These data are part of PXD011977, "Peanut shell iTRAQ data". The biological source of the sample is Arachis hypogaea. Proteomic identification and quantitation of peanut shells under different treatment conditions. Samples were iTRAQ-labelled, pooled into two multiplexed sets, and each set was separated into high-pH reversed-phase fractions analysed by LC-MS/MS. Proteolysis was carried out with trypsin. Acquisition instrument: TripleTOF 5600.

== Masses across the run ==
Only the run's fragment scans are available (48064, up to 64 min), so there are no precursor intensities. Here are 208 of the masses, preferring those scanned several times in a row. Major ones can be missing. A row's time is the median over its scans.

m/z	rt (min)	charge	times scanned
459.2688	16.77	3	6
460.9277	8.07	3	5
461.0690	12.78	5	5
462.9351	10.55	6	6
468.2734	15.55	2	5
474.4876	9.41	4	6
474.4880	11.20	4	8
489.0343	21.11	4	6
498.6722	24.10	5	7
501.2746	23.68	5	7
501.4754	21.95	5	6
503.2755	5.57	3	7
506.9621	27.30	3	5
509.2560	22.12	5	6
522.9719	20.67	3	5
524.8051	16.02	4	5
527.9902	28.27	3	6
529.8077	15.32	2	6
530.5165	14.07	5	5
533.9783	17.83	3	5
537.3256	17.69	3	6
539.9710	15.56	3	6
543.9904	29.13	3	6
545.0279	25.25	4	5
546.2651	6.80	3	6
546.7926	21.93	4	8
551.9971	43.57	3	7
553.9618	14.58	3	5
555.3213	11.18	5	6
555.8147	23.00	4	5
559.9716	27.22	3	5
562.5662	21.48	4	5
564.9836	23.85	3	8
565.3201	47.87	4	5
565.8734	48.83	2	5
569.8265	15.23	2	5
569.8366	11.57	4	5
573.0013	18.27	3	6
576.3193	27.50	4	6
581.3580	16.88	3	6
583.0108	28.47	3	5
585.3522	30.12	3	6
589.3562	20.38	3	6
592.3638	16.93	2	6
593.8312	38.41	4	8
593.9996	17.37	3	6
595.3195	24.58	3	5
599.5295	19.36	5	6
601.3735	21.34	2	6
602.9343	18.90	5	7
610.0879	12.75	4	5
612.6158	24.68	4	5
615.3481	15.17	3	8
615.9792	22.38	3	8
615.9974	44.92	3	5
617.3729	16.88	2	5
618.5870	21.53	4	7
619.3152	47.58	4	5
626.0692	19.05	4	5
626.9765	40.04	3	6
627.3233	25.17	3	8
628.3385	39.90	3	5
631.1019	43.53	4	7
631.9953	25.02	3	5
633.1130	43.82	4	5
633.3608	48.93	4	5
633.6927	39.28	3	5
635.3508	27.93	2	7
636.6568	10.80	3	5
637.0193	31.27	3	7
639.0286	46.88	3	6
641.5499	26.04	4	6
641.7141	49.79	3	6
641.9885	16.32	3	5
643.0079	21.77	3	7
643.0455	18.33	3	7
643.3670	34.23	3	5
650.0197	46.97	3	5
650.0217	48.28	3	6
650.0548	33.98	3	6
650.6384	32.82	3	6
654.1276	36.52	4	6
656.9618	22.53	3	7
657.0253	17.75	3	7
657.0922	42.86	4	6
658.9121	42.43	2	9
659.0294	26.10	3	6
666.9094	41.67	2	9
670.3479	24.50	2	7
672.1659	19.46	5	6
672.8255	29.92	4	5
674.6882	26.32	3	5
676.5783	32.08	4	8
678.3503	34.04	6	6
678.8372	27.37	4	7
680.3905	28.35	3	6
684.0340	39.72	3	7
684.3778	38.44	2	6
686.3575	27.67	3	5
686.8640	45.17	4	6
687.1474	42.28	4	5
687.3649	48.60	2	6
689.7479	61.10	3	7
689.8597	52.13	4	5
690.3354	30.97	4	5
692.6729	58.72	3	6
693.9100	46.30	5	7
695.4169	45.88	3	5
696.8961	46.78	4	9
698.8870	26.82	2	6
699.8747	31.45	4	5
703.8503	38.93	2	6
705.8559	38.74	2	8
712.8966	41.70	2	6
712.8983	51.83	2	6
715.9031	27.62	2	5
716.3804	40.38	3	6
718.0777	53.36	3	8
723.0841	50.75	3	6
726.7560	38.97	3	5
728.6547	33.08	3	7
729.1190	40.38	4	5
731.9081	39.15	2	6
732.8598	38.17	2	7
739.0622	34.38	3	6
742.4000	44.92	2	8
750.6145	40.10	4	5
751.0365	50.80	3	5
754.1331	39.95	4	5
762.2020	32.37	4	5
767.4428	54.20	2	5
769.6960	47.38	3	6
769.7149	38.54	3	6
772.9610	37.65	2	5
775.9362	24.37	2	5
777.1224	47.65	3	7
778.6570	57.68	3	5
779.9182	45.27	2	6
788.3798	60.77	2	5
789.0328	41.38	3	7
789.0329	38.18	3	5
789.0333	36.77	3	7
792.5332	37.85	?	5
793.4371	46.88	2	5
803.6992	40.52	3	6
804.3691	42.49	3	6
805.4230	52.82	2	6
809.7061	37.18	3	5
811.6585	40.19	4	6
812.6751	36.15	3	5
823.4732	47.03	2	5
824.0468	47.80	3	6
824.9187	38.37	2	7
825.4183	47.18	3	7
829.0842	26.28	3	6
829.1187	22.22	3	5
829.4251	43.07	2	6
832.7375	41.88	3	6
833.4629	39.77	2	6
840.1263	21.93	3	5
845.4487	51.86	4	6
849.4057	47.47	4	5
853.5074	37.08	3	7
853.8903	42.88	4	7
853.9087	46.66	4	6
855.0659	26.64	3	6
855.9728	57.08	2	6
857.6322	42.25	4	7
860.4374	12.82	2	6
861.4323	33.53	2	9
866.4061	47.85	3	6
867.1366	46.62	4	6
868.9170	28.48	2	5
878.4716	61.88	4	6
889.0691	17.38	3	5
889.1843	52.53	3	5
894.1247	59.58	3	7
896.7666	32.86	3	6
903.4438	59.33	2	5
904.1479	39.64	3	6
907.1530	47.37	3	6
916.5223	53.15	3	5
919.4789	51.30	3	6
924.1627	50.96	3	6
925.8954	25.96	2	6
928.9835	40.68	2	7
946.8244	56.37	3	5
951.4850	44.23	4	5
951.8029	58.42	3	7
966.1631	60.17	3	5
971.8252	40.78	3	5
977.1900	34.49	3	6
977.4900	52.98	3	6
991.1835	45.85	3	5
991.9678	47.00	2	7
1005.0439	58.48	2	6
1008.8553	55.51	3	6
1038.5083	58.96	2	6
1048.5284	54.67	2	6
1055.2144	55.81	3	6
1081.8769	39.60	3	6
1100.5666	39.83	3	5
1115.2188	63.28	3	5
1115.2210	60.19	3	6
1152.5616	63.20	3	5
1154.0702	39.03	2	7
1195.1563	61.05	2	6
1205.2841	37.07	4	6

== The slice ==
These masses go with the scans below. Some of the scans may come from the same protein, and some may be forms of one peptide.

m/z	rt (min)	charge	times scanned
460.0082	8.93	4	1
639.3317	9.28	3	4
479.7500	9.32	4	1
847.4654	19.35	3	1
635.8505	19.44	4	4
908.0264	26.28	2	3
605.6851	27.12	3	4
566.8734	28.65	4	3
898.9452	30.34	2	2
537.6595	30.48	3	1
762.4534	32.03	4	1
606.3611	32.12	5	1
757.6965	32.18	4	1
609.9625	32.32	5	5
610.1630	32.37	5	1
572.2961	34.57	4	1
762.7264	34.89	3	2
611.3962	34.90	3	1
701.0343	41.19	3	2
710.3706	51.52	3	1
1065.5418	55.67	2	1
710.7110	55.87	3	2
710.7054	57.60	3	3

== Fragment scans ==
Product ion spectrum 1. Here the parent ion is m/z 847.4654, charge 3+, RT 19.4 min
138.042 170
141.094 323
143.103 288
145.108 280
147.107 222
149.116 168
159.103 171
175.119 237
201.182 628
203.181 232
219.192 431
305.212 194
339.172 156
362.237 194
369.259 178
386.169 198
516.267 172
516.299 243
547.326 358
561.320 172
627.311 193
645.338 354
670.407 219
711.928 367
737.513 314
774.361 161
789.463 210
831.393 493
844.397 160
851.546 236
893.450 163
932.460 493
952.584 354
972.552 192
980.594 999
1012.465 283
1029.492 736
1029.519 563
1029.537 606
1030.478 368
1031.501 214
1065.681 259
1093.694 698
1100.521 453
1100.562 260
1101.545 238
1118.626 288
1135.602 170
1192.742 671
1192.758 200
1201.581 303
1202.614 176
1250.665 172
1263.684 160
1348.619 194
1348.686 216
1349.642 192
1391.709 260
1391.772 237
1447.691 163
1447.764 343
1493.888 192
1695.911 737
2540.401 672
Interpreted peaks: 175.12: y1, 305.21: intact tag, 369.26: b1(2+), 627.31: y5-H2O, 645.34: y5, 670.41: b6(2+), 711.93: b7-H2O(2+), 737.51: b1, 774.36: y6, 831.39: y7, 851.55: b2, 893.45: y16-H2O(2+), 932.46: y8, 980.59: b3, 1012.47: y9-NH3, 1029.49: y9, 1065.68: a4, 1093.69: b4, 1100.52: y10, 1192.76: b5, 1201.58: y11, 1447.69: y13, 1493.89: b8-H2O
Top candidate: [+304.2054]-K[+304.2054]NEIVFTAPTGEEINNR
Probability: 99%
Protein: MBD domain-containing protein (Ahy_A01g001226, A0A445EME7)

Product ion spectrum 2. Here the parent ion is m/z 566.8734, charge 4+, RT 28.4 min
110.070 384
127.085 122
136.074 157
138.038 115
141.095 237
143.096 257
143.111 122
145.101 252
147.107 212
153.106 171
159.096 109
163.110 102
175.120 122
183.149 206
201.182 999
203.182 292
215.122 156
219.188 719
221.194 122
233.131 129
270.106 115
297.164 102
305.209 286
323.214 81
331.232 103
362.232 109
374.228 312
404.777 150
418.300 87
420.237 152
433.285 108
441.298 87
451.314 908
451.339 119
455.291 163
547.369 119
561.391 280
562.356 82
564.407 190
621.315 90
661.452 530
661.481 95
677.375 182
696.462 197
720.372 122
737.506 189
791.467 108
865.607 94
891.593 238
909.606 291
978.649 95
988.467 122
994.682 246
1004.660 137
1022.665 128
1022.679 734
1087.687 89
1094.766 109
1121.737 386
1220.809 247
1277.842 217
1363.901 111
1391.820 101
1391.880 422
Interpreted peaks: 305.21: intact tag, 331.23: y3(2+), 404.78: b2(2+), 451.31: y1, 547.37: y2-NH3, 564.41: y2, 661.45: y3, 737.51: b1, 891.59: b3-H2O, 909.61: b3, 994.68: a4, 1004.66: b4-H2O, 1022.68: b4, 1121.74: b5, 1220.81: b6, 1277.84: b7, 1391.88: b8
Top candidate: [+304.2054]-K[+304.2054]ATLVVGNVLPLK[+304.2054]
Probability: 99%
Protein: Uncharacterized protein (Ahy_A02g006443, A0A445ALA3)

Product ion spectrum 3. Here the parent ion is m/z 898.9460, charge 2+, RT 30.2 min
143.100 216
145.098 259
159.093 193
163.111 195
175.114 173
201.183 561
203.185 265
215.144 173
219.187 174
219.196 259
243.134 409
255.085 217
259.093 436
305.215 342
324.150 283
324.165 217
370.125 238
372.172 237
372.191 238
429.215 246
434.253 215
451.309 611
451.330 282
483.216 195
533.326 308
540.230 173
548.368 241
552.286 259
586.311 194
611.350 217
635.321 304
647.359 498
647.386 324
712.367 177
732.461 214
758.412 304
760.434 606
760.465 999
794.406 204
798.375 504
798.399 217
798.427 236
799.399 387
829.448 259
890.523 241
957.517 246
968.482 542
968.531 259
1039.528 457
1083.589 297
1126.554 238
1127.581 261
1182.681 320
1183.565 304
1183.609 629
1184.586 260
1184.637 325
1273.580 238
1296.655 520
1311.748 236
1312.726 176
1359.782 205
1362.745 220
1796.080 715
Interpreted peaks: 175.11: y1, 243.13: b2, 372.17: b3, 483.22: b4-H2O, 635.32: y6, 798.40: y7, 968.48: y9, 1039.53: y10, 1126.55: y11, 1183.57: y12, 1296.66: y13
Top candidate: IEEELGSAAVYAGANFR
Probability: 99%
Protein: phosphopyruvate hydratase (Ahy_B06g082926, A0A444YP26)

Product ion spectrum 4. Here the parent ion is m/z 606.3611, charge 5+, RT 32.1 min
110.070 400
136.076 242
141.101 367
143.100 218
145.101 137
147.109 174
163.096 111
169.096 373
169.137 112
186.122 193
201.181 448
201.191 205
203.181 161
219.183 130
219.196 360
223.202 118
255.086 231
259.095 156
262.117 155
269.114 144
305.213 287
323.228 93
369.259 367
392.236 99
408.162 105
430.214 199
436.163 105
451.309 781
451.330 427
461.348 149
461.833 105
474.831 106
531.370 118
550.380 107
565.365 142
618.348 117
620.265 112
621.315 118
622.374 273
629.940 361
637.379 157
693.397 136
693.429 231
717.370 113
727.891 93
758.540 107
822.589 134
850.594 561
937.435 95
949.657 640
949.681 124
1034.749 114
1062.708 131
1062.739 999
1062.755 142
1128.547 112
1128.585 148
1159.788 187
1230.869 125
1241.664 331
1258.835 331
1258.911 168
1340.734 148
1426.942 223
Interpreted peaks: 110.07: H immonium, 305.21: intact tag, 369.26: b1(2+), 565.37: y2, 622.37: y3, 629.94: b6(2+), 693.43: y4, 727.89: y12(2+), 822.59: a2, 850.59: b2, 949.66: b3, 1062.76: b4, 1128.59: y9, 1159.79: b5, 1241.66: y10, 1340.73: y11, 1426.94: b8
Top candidate: [+304.2054]-K[+304.2054]LVLPVPAFNVIN[-17.0265]GGSHAGNK[+304.2054]
Probability: 65%
Protein: phosphopyruvate hydratase (Ahy_B06g082926, A0A444YP26), if the peptide is right

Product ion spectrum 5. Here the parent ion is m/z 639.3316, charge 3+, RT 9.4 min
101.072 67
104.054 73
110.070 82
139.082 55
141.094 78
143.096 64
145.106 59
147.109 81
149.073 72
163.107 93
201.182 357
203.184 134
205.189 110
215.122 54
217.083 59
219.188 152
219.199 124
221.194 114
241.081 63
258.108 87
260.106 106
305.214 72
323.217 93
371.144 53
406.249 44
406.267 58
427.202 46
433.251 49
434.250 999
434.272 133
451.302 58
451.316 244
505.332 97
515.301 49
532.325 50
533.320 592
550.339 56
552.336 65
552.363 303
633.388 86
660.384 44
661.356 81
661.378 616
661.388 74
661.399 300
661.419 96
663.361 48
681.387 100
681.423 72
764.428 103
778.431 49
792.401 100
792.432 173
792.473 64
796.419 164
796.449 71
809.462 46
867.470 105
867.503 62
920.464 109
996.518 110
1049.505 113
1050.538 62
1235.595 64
Interpreted peaks: 101.07: Q immonium, 104.05: M immonium, 258.11: internal-QE, 260.11: internal-QM, 406.27: a1, 434.25: b1, 451.32: y1, 505.33: a2, 533.32: b2, 552.36: y2, 633.39: a3, 661.38: b3, 764.43: a4, 778.43: y4-H2O, 792.43: b4, 796.45: y4, 867.47: y5, 920.46: b5, 996.52: y6, 1049.51: b6, 1235.60: b8
Top candidate: [+304.2054]-EVQMQEADETK[+304.2054]
Probability: 99%
Protein: MBD domain-containing protein (Ahy_A01g001226, A0A445EME7)

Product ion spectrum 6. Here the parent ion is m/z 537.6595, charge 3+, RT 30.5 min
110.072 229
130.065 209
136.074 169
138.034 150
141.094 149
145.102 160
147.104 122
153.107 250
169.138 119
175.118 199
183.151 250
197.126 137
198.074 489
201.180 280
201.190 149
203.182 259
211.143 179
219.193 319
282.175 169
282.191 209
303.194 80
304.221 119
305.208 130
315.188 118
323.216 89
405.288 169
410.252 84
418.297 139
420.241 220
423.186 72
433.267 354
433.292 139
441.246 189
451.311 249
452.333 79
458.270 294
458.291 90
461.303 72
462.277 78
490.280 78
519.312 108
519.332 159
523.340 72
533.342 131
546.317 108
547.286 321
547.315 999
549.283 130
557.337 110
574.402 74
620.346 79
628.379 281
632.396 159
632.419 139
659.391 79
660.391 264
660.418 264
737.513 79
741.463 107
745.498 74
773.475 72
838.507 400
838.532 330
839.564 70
Interpreted peaks: 175.12: y1, 305.21: intact tag, 433.27: b1, 441.25: y4-NH3, 458.27: y4, 519.31: a2, 547.32: b2, 557.34: y5, 628.38: y6, 632.40: a3, 660.39: b3, 741.46: y7, 773.48: b4, 838.51: y8
Top candidate: [+304.2054]-QNLIPLAVPVSR
Probability: 90%
Protein: Thioredoxin domain-containing protein (Ahy_B01g052327, A0A445APB3)

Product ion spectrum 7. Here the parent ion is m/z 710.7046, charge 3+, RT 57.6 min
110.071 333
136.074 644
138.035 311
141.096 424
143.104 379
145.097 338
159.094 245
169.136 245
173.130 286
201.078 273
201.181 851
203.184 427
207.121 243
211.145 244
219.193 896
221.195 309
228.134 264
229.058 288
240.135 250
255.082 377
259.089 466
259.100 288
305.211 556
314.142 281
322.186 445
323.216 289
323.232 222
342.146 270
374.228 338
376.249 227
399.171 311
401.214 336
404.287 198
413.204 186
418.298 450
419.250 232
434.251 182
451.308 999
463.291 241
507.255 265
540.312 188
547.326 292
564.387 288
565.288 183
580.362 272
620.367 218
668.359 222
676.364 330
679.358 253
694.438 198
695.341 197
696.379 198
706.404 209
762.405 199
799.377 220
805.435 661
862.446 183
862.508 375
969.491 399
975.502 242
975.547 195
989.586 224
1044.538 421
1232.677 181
Interpreted peaks: 136.07: Y immonium, 322.19: y2, 418.30: b1, 565.29: y5, 799.38: y7, 805.44: b4, 969.49: y9, 975.55: b6, 1044.54: b7-H2O, 1232.68: b9
Top candidate: [+304.2054]-IEEELGSVAVYAGAN[+0.9840]FR
Probability: 65%
Protein: a variant or close relative of phosphopyruvate hydratase (Ahy_B06g082926, A0A444YP26), if the peptide is right

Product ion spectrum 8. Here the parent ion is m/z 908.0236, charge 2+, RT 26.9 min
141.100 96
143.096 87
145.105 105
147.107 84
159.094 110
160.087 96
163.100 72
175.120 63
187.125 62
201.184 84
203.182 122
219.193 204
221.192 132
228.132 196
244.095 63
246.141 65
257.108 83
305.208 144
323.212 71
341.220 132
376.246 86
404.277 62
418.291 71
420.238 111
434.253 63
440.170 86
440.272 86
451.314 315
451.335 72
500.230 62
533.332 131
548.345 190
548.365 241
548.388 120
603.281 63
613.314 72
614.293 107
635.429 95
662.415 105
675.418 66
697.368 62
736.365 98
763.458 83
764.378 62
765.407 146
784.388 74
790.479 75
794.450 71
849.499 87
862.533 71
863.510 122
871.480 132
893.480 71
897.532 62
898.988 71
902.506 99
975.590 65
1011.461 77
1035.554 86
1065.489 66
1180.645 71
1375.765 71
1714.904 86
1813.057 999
Interpreted peaks: 228.13: b2, 305.21: intact tag, 323.21: b3-H2O, 341.22: b3, 451.31: y1, 548.37: y2, 662.42: y3, 763.46: y4, 794.45: y12(2+), 849.50: y13-H2O(2+), 862.53: y5, 975.59: y6, 1035.55: b10-NH3, 1375.77: y10
Top candidate: VQIVGDDLLVTNPK[+304.2054]
Probability: 99%
Protein: phosphopyruvate hydratase (Ahy_B06g082926, A0A444YP26)

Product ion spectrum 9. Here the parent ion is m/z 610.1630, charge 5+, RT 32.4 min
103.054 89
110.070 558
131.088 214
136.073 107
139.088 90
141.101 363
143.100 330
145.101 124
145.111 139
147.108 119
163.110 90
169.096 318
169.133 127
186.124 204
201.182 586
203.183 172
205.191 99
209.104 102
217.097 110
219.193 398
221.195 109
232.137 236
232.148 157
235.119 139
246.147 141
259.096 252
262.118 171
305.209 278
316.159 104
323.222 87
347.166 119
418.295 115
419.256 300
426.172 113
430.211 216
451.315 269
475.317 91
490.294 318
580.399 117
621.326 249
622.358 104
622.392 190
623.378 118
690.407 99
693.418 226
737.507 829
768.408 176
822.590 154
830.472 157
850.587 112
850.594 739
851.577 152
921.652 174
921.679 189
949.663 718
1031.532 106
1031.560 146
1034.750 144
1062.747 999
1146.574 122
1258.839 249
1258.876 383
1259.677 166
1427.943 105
Interpreted peaks: 110.07: H immonium, 141.10: internal-PA-CO, 169.10: internal-PA, 209.10: internal-HA, 262.12: internal-FN, 305.21: intact tag, 430.21: internal-PAFN, 451.32: y1, 580.40: b5(2+), 621.33: y10-H2O(2+), 622.39: y3, 693.42: y4, 737.51: b1, 822.59: a2, 830.47: y5, 850.59: b2, 921.68: a3, 949.66: b3, 1031.56: y8, 1034.75: a4, 1062.75: b4, 1146.57: y9, 1258.88: b6, 1259.68: y10
Top candidate: [+304.2054]-K[+304.2054]LVLPVPAFNVIN[+0.9840]GGSHAGNK[+304.2054] at M+1
Probability: 70%
Not ruled out: [+304.2054]-K[+304.2054]LVLPVPAFN[+0.9840]VIN[+0.9840]GGSHAGNK[+304.2054] 10%
Either deamidation, or the instrument picked a heavier isotope.
Protein: phosphopyruvate hydratase (Ahy_B06g082926, A0A444YP26)

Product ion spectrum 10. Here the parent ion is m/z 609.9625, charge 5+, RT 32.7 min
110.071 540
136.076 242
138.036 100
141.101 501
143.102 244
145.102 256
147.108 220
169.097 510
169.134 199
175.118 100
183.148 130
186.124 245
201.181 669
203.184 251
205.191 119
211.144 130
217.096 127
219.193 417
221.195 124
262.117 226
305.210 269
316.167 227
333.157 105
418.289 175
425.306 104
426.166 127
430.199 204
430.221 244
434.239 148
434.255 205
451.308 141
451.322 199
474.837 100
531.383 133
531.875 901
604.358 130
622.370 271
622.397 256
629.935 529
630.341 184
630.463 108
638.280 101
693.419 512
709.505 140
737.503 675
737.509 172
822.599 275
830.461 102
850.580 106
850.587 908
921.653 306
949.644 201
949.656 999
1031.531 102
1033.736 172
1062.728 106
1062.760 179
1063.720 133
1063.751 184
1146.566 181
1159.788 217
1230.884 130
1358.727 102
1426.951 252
Interpreted peaks: 110.07: H immonium, 141.10: internal-PA-CO, 169.10: internal-PA, 183.15: internal-LP-CO, 211.14: internal-LP, 262.12: internal-FN, 305.21: intact tag, 316.17: internal-PAF, 451.32: y1, 531.88: b4(2+), 622.37: y3, 629.94: b6(2+), 630.34: y10(2+), 693.42: y4, 709.51: a1, 737.51: b1, 822.60: a2, 830.46: y5, 850.59: b2, 921.65: a3, 949.66: b3, 1031.53: y8, 1062.76: b4, 1146.57: y9, 1159.79: b5, 1358.73: y11, 1426.95: b8
Top candidate: [+304.2054]-K[+304.2054]LVLPVPAFNVIN[+0.9840]GGSHAGNK[+304.2054]
Probability: 98%
Protein: phosphopyruvate hydratase (Ahy_B06g082926, A0A444YP26)

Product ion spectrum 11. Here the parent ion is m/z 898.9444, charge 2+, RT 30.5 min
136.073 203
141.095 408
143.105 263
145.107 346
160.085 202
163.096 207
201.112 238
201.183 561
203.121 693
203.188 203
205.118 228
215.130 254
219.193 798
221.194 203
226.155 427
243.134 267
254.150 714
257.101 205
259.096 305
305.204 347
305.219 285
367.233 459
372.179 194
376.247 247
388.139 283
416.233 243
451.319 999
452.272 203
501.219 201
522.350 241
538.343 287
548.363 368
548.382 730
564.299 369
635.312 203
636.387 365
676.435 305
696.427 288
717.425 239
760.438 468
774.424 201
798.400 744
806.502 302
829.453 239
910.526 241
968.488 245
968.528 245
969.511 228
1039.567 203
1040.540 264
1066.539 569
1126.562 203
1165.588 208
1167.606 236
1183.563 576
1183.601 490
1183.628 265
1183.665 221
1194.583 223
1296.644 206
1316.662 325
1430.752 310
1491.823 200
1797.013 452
Same precursor as scan 3 and at about the same time. Shared peaks include scan 3's b2, b3, y7, y9 and y11.
Interpreted peaks: 136.07: Y immonium, 243.13: b2, 372.18: b3, 501.22: b4, 564.30: y5, 798.40: y7, 968.49: y9, 1126.56: y11, 1165.59: y12-H2O, 1183.60: y12
Top candidate: IEEELGSAAVYAGANFR
Probability: 90%
Protein: phosphopyruvate hydratase (Ahy_B06g082926, A0A444YP26)

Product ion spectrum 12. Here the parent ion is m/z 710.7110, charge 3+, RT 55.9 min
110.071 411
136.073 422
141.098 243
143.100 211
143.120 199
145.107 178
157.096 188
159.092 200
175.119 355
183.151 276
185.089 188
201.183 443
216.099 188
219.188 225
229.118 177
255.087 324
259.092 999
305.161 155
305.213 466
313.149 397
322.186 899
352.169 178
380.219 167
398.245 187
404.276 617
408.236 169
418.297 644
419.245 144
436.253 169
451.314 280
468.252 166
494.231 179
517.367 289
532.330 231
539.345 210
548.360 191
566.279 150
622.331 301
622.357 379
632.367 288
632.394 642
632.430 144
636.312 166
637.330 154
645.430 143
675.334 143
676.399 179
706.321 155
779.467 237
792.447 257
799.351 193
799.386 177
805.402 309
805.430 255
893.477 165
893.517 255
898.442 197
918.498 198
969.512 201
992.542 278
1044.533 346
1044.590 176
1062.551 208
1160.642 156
Interpreted peaks: 136.07: Y immonium, 175.12: y1, 305.16: y2-NH3, 305.21: intact tag, 322.19: y2, 418.30: b1, 636.31: y6, 799.39: y7, 805.43: b4, 898.44: y8, 918.50: b5, 1044.53: b7-H2O, 1062.55: b7
Top candidate: [+304.2054]-IEEELGSVAVYAGAN[+0.9840]FR
Probability: 75%
Not ruled out: [+304.2054]-IEEELGSVRYAGEAFR 15%
More than one peptide fits the precursor and some of the fragments.
Protein: a variant or close relative of phosphopyruvate hydratase (Ahy_B06g082926, A0A444YP26), if the peptide is right

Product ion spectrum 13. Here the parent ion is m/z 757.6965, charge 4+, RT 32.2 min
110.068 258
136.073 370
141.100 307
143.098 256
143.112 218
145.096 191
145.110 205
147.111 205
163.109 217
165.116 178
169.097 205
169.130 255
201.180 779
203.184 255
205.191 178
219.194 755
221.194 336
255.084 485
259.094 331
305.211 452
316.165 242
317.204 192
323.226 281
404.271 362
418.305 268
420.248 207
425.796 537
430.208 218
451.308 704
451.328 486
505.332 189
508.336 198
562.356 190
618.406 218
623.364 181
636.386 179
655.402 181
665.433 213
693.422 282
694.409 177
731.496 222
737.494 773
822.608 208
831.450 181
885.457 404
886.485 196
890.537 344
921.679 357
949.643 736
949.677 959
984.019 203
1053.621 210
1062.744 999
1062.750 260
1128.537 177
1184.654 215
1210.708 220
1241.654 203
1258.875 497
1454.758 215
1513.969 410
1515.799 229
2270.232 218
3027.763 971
Interpreted peaks: 305.21: intact tag, 425.80: b2(2+), 693.42: y4, 822.61: a2, 885.46: y15(2+), 921.68: a3, 949.68: b3, 1062.75: b4, 1241.65: y10, 1258.88: b6, 1454.76: y12
Top candidate: [+304.2054]-K[+304.2054]LVLPVPAFNVIN[-17.0265]GGSHAGNK[+304.2054]
Probability: 25%
Not ruled out: [+304.2054]-K[+304.2054]LVLPVPAFN[-17.0265]VINGGSHAGNK[+304.2054] 5%
Positional isomers that this scan does not fully resolve.
Protein: phosphopyruvate hydratase (Ahy_B06g082926, A0A444YP26), if the peptide is right

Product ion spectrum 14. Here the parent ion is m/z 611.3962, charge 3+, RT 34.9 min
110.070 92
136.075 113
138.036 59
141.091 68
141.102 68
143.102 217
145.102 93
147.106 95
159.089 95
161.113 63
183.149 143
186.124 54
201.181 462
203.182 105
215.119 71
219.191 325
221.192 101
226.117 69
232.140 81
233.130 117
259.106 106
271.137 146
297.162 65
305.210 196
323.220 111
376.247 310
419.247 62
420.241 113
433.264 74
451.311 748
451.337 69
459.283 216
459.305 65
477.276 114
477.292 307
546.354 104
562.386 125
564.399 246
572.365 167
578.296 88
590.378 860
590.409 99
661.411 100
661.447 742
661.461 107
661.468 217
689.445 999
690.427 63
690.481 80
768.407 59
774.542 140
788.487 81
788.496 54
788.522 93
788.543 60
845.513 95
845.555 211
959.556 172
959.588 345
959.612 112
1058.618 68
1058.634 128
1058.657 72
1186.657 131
Compared with scan 2, this peptide measures about 432.30 Da lighter. Recurring here: scan 2's y1, y2 and y3. Moved by the same mass: that scan's b4 to 590.38 (b3 here), b5 to 689.45 (b4 here), b6 to 788.52 (b5 here), b7 to 845.56 (b6 here), b8 to 959.59 (b7 here).
Interpreted peaks: 271.14: internal-VGN, 305.21: intact tag, 376.25: b1, 451.31: y1, 459.28: b2-H2O, 477.29: b2, 562.39: a3, 564.40: y2, 572.37: y8(2+), 590.38: b3, 661.45: a4, 661.46: y3, 689.45: b4, 774.54: y4, 788.52: b5, 845.56: b6, 959.59: b7, 1058.66: b8
Top candidate: [+304.2054]-ATLVVGNVLPLK[+304.2054]
Probability: 99%
Protein: Uncharacterized protein (Ahy_A02g006443, A0A445ALA3)

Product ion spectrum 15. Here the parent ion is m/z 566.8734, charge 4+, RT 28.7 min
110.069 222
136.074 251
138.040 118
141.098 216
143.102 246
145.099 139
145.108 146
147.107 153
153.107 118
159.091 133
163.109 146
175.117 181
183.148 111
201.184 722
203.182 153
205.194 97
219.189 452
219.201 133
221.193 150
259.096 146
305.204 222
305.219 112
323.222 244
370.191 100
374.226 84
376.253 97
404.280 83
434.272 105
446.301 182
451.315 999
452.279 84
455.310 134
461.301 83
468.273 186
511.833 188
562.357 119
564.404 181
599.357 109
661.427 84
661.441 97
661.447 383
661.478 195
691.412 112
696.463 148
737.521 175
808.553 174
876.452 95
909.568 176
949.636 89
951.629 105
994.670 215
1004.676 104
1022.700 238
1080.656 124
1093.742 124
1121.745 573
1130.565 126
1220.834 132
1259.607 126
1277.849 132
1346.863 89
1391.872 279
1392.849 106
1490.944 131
Same precursor as scan 2 and at about the same time. Recurring here: that scan's b4, b5, b6, b7, b8, y1, y2 and y3.
Interpreted peaks: 446.30: b3-H2O(2+), 451.32: y1, 455.31: b3(2+), 564.40: y2, 661.45: y3, 737.52: b1, 808.55: b2, 1004.68: b4-H2O, 1022.70: b4, 1121.75: b5, 1220.83: b6, 1277.85: b7, 1391.87: b8, 1490.94: b9
Top candidate: [+304.2054]-K[+304.2054]ATLVVGNVLPLK[+304.2054]
Probability: 99%
Protein: Uncharacterized protein (Ahy_A02g006443, A0A445ALA3)

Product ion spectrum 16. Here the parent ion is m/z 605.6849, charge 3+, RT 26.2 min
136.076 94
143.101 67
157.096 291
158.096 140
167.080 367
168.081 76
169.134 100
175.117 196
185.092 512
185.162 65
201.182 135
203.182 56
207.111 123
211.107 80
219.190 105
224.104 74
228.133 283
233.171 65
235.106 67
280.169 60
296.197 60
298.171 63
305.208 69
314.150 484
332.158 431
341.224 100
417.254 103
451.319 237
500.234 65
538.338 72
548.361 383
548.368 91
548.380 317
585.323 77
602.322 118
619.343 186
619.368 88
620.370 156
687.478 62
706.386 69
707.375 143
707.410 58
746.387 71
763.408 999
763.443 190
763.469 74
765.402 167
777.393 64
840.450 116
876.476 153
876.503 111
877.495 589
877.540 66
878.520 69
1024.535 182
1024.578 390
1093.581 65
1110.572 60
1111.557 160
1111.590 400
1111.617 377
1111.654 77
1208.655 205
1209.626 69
Same neutral mass as scan 8, at another charge. Shared peaks include that scan's b2, b3, y1, y2 and y4.
Interpreted peaks: 211.11: b2-NH3, 228.13: b2, 341.22: b3, 451.32: y1, 548.37: y2, 763.47: y4, 840.45: b8
Top candidate: VQIVGDDLLVTNPK[+304.2054]
Probability: 55%
Protein: phosphopyruvate hydratase (Ahy_B06g082926, A0A444YP26), if the peptide is right

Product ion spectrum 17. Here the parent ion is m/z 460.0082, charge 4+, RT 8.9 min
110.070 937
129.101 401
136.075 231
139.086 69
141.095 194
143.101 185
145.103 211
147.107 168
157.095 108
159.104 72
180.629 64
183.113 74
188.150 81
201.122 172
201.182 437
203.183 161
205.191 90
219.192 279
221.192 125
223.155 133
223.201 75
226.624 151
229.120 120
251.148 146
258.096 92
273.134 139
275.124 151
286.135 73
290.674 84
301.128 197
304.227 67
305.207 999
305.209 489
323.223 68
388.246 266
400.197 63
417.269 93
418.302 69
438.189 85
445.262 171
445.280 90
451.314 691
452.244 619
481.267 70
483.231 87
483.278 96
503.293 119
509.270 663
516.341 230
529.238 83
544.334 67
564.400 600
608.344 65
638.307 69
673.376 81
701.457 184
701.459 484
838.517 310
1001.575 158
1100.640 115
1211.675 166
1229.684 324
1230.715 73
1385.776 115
Interpreted peaks: 110.07: H immonium, 129.10: internal-GV-CO, 136.08: Y immonium, 157.10: internal-GV, 223.16: internal-HL-CO, 251.15: internal-HL, 273.13: internal-YH-CO, 275.12: internal-HH, 301.13: internal-YH, 305.21: intact tag, 400.20: internal-VYH, 438.19: internal-YHH, 451.31: y1, 452.24: b1, 481.27: a2, 509.27: b2, 529.24: internal-EVYH, 544.33: b3-CH4SO, 564.40: y2, 608.34: b3, 673.38: b4-CH4SO, 701.46: y3, 838.52: y4, 1001.58: y5, 1100.64: y6, 1211.68: y7-H2O, 1229.68: y7, 1385.78: y9
Top candidate: [+304.2054]-M[+15.9949]GVEVYHHLK[+304.2054]
Probability: 99%
Protein: phosphopyruvate hydratase (Ahy_B06g082926, A0A444YP26)

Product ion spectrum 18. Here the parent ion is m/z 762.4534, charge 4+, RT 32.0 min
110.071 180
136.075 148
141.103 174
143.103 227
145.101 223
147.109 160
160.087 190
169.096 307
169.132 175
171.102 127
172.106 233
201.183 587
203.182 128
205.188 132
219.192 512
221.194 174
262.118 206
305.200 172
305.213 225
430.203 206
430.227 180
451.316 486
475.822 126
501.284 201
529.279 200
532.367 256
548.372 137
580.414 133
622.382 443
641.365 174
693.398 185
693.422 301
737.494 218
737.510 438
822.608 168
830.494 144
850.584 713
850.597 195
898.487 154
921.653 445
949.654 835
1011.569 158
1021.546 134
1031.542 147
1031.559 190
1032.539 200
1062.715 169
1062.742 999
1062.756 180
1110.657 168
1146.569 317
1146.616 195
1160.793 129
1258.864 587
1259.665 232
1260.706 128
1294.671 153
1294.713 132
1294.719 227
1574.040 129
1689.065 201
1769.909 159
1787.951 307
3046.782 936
Interpreted peaks: 110.07: H immonium, 305.21: intact tag, 451.32: y1, 529.28: internal-PAFNV, 580.41: b5(2+), 622.38: y3, 693.42: y4, 737.51: b1, 822.61: a2, 830.49: y5, 850.60: b2, 921.65: a3, 949.65: b3, 1031.56: y8, 1062.76: b4, 1146.57: y9, 1146.62: y20-NH3(2+), 1258.86: b6, 1259.67: y10, 1574.04: b9, 1769.91: y15-H2O, 1787.95: y15
Top candidate: [+304.2054]-K[+304.2054]LVLPVPAFNVIN[+0.9840]GGSHAGNK[+304.2054] at M+1
Probability: 80%
Not ruled out: [+304.2054]-K[+304.2054]LVLPVPAFN[+0.9840]VIN[+0.9840]GGSHAGNK[+304.2054] 10%
Either deamidation, or the instrument picked a heavier isotope.
Protein: phosphopyruvate hydratase (Ahy_B06g082926, A0A444YP26)

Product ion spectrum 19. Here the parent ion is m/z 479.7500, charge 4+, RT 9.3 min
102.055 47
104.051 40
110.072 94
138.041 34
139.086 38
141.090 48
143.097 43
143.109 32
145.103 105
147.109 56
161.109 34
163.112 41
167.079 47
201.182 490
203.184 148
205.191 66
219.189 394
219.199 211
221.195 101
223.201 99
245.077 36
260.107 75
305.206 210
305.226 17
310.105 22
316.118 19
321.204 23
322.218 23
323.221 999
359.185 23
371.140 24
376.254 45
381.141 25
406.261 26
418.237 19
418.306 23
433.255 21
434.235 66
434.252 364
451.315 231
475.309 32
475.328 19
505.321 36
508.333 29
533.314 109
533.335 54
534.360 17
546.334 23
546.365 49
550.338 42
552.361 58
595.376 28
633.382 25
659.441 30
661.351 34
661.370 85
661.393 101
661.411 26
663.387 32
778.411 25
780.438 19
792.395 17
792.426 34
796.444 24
The same neutral mass as scan 5, at another charge and at about the same time. Shared peaks include scan 5's b1, b2, b3, b4, y1, y2 and y4.
Interpreted peaks: 102.06: E immonium, 104.05: M immonium, 406.26: a1, 434.24: y5(2+), 434.25: b1, 451.32: y1, 505.32: a2, 533.31: b2, 534.36: y2-H2O, 552.36: y2, 633.38: a3, 661.39: b3, 663.39: y3-H2O, 778.41: y4-H2O, 792.43: b4, 796.44: y4
Top candidate: [+304.2054]-EVQMQEADETK[+304.2054]
Probability: 99%
Protein: MBD domain-containing protein (Ahy_A01g001226, A0A445EME7)

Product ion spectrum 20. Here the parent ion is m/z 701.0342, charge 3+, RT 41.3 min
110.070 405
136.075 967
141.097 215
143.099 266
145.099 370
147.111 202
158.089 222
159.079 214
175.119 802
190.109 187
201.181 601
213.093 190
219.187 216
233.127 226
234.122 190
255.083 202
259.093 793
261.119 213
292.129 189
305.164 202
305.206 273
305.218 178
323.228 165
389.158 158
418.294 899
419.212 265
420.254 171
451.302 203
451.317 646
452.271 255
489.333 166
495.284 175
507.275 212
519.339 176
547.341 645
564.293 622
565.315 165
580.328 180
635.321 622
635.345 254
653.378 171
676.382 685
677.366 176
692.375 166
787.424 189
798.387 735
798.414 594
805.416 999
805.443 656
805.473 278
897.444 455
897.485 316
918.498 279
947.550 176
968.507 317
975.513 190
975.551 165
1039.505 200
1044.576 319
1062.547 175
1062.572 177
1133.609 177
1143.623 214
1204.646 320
Relative to scan 3, the neutral mass is about 304.20 Da heavier. Recurring here: that scan's y1, y6 and y7. Shifted by that mass: scan 3's b2 to 547.34, b3 to 676.38.
Interpreted peaks: 136.08: Y immonium, 175.12: y1, 259.09: internal-EE, 292.13: internal-YAG, 305.16: y2-NH3, 418.29: b1, 419.21: y3-NH3, 507.28: y4, 519.34: a2, 547.34: b2, 564.29: y5, 635.32: y6, 676.38: b3, 787.42: b4-H2O, 798.39: y7, 805.42: b4, 897.44: y8, 918.50: b5, 968.51: y9, 975.51: b6, 1062.57: b7, 1133.61: b8, 1204.65: b9
Top candidate: [+304.2054]-IEEELGSAAVYAGANFR
Probability: 99%
Protein: phosphopyruvate hydratase (Ahy_B06g082926, A0A444YP26)

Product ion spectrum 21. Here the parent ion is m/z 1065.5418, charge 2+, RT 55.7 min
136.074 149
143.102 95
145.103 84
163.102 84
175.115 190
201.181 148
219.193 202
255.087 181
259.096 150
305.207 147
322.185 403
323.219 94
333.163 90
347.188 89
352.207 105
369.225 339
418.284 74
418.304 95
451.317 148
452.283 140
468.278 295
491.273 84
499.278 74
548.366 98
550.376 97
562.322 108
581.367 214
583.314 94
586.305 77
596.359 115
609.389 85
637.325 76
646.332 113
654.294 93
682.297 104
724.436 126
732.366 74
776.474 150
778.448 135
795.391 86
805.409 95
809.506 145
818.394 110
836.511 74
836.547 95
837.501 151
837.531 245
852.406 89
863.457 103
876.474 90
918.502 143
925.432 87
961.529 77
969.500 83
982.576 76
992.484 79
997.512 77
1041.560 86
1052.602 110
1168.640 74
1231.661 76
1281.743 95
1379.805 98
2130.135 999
Interpreted peaks: 136.07: Y immonium, 322.19: y2, 418.30: b1, 805.41: b4, 918.50: b5
Top candidate: [+304.2054]-IEEELGSVAVYAGAN[+0.9840]FR
Probability: 40%
Not ruled out: [+304.2054]-LRC[+57.0215]TQELPSSC[+57.0215]YRR 5%
More than one peptide fits the precursor and some of the fragments.
Protein: a variant or close relative of phosphopyruvate hydratase (Ahy_B06g082926, A0A444YP26), if the peptide is right

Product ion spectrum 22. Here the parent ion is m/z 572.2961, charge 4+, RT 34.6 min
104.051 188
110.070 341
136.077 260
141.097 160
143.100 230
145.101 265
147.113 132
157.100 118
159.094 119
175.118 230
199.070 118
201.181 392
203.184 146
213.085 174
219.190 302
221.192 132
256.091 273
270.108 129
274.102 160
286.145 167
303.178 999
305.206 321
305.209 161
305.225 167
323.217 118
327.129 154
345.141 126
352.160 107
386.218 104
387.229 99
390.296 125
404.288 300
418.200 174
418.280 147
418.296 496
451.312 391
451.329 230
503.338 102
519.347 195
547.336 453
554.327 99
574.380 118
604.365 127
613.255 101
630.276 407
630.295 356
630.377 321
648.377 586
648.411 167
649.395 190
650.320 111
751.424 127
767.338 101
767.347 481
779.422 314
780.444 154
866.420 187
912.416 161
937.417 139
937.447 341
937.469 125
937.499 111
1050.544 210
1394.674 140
Interpreted peaks: 104.05: M immonium, 110.07: H immonium, 175.12: y1, 213.09: internal-PD, 256.09: internal-GDT-H2O, 274.10: internal-GDT, 303.18: y2, 345.14: internal-GDTA, 390.30: a1, 418.20: y3, 418.30: b1, 519.35: a2, 547.34: b2, 613.26: y5-NH3, 630.28: y5, 630.38: b3-H2O, 648.38: b3, 767.35: y6, 779.42: b4, 866.42: y7, 937.45: y8, 1050.54: y9, 1394.67: y13
Top candidate: [+304.2054]-IETMLGDTAIAVHPDDQR
Probability: 99%
Protein: Valine--tRNA ligase, mitochondrial (Ahy_A10g047195, A0A445B1V1)

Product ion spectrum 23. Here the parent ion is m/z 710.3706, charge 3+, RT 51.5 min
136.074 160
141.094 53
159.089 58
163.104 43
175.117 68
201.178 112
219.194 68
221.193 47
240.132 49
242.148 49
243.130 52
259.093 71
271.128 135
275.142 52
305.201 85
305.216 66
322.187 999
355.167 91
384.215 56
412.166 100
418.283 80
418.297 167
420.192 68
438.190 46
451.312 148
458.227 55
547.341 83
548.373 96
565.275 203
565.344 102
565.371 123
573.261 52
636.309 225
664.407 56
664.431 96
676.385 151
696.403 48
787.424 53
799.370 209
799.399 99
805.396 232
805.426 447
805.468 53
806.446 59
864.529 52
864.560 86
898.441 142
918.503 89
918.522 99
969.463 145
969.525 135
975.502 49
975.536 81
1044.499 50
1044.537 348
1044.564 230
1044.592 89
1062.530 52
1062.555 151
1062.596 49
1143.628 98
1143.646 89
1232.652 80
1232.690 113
Interpreted peaks: 136.07: Y immonium, 175.12: y1, 322.19: y2, 418.30: b1, 547.34: b2, 676.39: b3, 787.42: b4-H2O, 805.43: b4, 918.50: b5, 975.54: b6, 1044.56: b7-H2O, 1062.56: b7, 1143.63: b8-H2O, 1232.65: b9
Top candidate: [+304.2054]-IEEELGSVAVYAGANFR
Probability: 99%
Protein: a variant or close relative of phosphopyruvate hydratase (Ahy_B06g082926, A0A444YP26)

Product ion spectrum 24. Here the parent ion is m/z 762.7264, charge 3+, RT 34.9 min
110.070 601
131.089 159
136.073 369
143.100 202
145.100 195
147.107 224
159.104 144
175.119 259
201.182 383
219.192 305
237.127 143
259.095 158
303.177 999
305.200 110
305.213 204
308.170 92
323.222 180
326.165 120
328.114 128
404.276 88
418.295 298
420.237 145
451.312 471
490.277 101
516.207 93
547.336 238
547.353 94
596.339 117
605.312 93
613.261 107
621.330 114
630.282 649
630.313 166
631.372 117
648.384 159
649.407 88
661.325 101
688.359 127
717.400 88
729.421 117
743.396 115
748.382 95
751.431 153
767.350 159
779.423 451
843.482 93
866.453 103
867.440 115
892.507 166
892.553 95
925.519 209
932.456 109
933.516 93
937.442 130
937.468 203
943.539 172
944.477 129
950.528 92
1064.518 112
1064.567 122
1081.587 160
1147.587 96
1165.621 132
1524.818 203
Same neutral mass as scan 22, in a different charge state and at about the same time. Shared peaks include scan 22's b2, b3, b4, y1, y2, y5, y6 and y8.
Interpreted peaks: 110.07: H immonium, 175.12: y1, 303.18: y2, 305.21: intact tag, 308.17: internal-AVH, 328.11: internal-PDD, 418.30: b1, 516.21: y4-NH3, 547.34: b2, 613.26: y5-NH3, 630.28: y5, 648.38: b3, 751.43: a4, 767.35: y6, 779.42: b4, 892.51: b5, 937.44: y8, 1064.57: b7, 1147.59: b8-H2O, 1165.62: b8
Top candidate: [+304.2054]-IETMLGDTAIAVHPDDQR
Probability: 99%
Protein: Valine--tRNA ligase, mitochondrial (Ahy_A10g047195, A0A445B1V1)

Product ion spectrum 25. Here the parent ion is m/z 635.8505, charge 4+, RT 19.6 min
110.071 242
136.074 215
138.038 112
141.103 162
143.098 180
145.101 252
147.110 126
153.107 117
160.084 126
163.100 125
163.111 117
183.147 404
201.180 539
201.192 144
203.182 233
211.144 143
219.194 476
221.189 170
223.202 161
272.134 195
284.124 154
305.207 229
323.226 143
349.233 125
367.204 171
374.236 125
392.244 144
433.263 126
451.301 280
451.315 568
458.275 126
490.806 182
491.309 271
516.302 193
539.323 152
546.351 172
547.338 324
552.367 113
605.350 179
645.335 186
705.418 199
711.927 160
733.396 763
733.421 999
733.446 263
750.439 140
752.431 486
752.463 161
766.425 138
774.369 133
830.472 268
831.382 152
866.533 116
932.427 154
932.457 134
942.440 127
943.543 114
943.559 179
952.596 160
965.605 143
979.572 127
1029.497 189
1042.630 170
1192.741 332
Same neutral mass as scan 1, at another charge and at about the same time. The peaks in common include scan 1's b5, y5, y6, y7, y8 and y9.
Interpreted peaks: 272.13: y2-NH3, 490.81: b3(2+), 547.34: b4(2+), 645.34: y5, 711.93: b7-H2O(2+), 774.37: y6, 831.38: y7, 932.46: y8, 952.60: a3, 1029.50: y9, 1192.74: b5
Top candidate: [+304.2054]-K[+304.2054]NEIVFTAPTGEEINNR
Probability: 99%
Protein: MBD domain-containing protein (Ahy_A01g001226, A0A445EME7)

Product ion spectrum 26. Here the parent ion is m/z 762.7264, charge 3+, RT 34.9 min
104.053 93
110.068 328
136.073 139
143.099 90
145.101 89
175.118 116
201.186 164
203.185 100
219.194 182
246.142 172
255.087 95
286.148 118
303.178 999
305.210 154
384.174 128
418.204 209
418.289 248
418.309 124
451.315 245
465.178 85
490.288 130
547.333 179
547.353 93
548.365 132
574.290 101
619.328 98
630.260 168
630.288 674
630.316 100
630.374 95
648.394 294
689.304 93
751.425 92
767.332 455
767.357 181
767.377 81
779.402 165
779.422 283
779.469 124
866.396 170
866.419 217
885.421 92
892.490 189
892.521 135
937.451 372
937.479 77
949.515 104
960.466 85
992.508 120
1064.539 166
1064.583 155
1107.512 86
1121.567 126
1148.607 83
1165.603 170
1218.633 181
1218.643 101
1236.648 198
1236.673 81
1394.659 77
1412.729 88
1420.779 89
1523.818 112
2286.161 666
The same precursor as scan 24 and at about the same time. Recurring here: scan 24's b4, b5, b8, y1, y2, y5, y6 and y8.
Interpreted peaks: 104.05: M immonium, 175.12: y1, 286.15: y2-NH3, 303.18: y2, 305.21: intact tag, 384.17: y6(2+), 418.20: y3, 418.29: b1, 547.33: b2, 630.29: y5, 630.37: b3-H2O, 648.39: b3, 767.33: y6, 779.42: b4, 866.42: y7, 892.52: b5, 937.45: y8, 949.52: b6, 992.51: b16(2+), 1121.57: y10, 1165.60: b8, 1218.63: b9-H2O, 1236.65: b9, 1394.66: y13, 1420.78: b11, 2286.16: precursor
Top candidate: [+304.2054]-IETMLGDTAIAVHPDDQR
Probability: 99%
Protein: Valine--tRNA ligase, mitochondrial (Ahy_A10g047195, A0A445B1V1)

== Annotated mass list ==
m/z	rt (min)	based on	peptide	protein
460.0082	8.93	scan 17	[+304.2054]-M[+15.9949]GVEVYHHLK[+304.2054]	phosphopyruvate hydratase (A0A444YP26)
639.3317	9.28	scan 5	[+304.2054]-EVQMQEADETK[+304.2054]	MBD domain-containing protein (A0A445EME7)
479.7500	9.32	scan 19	[+304.2054]-EVQMQEADETK[+304.2054]	MBD domain-containing protein (A0A445EME7)
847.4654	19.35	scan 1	[+304.2054]-K[+304.2054]NEIVFTAPTGEEINNR	MBD domain-containing protein (A0A445EME7)
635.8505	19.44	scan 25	[+304.2054]-K[+304.2054]NEIVFTAPTGEEINNR	MBD domain-containing protein (A0A445EME7)
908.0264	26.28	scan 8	VQIVGDDLLVTNPK[+304.2054]	phosphopyruvate hydratase (A0A444YP26)
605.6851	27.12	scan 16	VQIVGDDLLVTNPK[+304.2054] (uncertain)	phosphopyruvate hydratase (A0A444YP26), if the peptide is right
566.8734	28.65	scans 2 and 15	[+304.2054]-K[+304.2054]ATLVVGNVLPLK[+304.2054]	Uncharacterized protein (A0A445ALA3)
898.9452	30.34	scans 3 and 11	IEEELGSAAVYAGANFR	phosphopyruvate hydratase (A0A444YP26)
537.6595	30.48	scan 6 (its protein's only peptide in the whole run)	[+304.2054]-QNLIPLAVPVSR	Thioredoxin domain-containing protein (A0A445APB3) (rests on one peptide)
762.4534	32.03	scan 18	[+304.2054]-K[+304.2054]LVLPVPAFNVIN[+0.9840]GGSHAGNK[+304.2054] at M+1 (uncertain)	phosphopyruvate hydratase (A0A444YP26)
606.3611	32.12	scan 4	[+304.2054]-K[+304.2054]LVLPVPAFNVIN[-17.0265]GGSHAGNK[+304.2054] (uncertain)	phosphopyruvate hydratase (A0A444YP26), if the peptide is right
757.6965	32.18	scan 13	[+304.2054]-K[+304.2054]LVLPVPAFNVIN[-17.0265]GGSHAGNK[+304.2054] (only a guess)	phosphopyruvate hydratase (A0A444YP26), if the peptide is right
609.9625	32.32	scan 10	[+304.2054]-K[+304.2054]LVLPVPAFNVIN[+0.9840]GGSHAGNK[+304.2054]	phosphopyruvate hydratase (A0A444YP26)
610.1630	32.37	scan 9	[+304.2054]-K[+304.2054]LVLPVPAFNVIN[+0.9840]GGSHAGNK[+304.2054] at M+1 (uncertain)	phosphopyruvate hydratase (A0A444YP26)
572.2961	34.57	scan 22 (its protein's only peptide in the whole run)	[+304.2054]-IETMLGDTAIAVHPDDQR	Valine--tRNA ligase, mitochondrial (A0A445B1V1) (rests on one peptide)
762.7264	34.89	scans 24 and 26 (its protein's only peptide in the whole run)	[+304.2054]-IETMLGDTAIAVHPDDQR	Valine--tRNA ligase, mitochondrial (A0A445B1V1) (rests on one peptide)
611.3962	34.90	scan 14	[+304.2054]-ATLVVGNVLPLK[+304.2054]	Uncharacterized protein (A0A445ALA3)
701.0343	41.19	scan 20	[+304.2054]-IEEELGSAAVYAGANFR	phosphopyruvate hydratase (A0A444YP26)
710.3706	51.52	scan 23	[+304.2054]-IEEELGSVAVYAGANFR	a variant or close relative of phosphopyruvate hydratase (A0A444YP26)
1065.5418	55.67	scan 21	[+304.2054]-IEEELGSVAVYAGAN[+0.9840]FR (only a guess)	a variant or close relative of phosphopyruvate hydratase (A0A444YP26), if the peptide is right
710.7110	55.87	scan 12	[+304.2054]-IEEELGSVAVYAGAN[+0.9840]FR (uncertain)	a variant or close relative of phosphopyruvate hydratase (A0A444YP26), if the peptide is right
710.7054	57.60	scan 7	[+304.2054]-IEEELGSVAVYAGAN[+0.9840]FR (uncertain)	a variant or close relative of phosphopyruvate hydratase (A0A444YP26), if the peptide is right

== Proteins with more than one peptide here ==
- Scans 1, 5, 19 and 25: 2 peptides of MBD domain-containing protein (Ahy_A01g001226, A0A445EME7). These scans cover residues 39-55 and 132-142 of its 288 residues.
- Scans 2, 14 and 15: 2 peptides of Uncharacterized protein (Ahy_A02g006443, A0A445ALA3). These scans cover residues 93-105 of its 261 residues.
- Scans 3, 8, 9, 10, 11, 17, 18, 20 and 23: 5 peptides of phosphopyruvate hydratase (Ahy_B06g082926, A0A444YP26) or of its close relatives. Scans 4, 7, 12, 13, 16 and 21 may belong here too.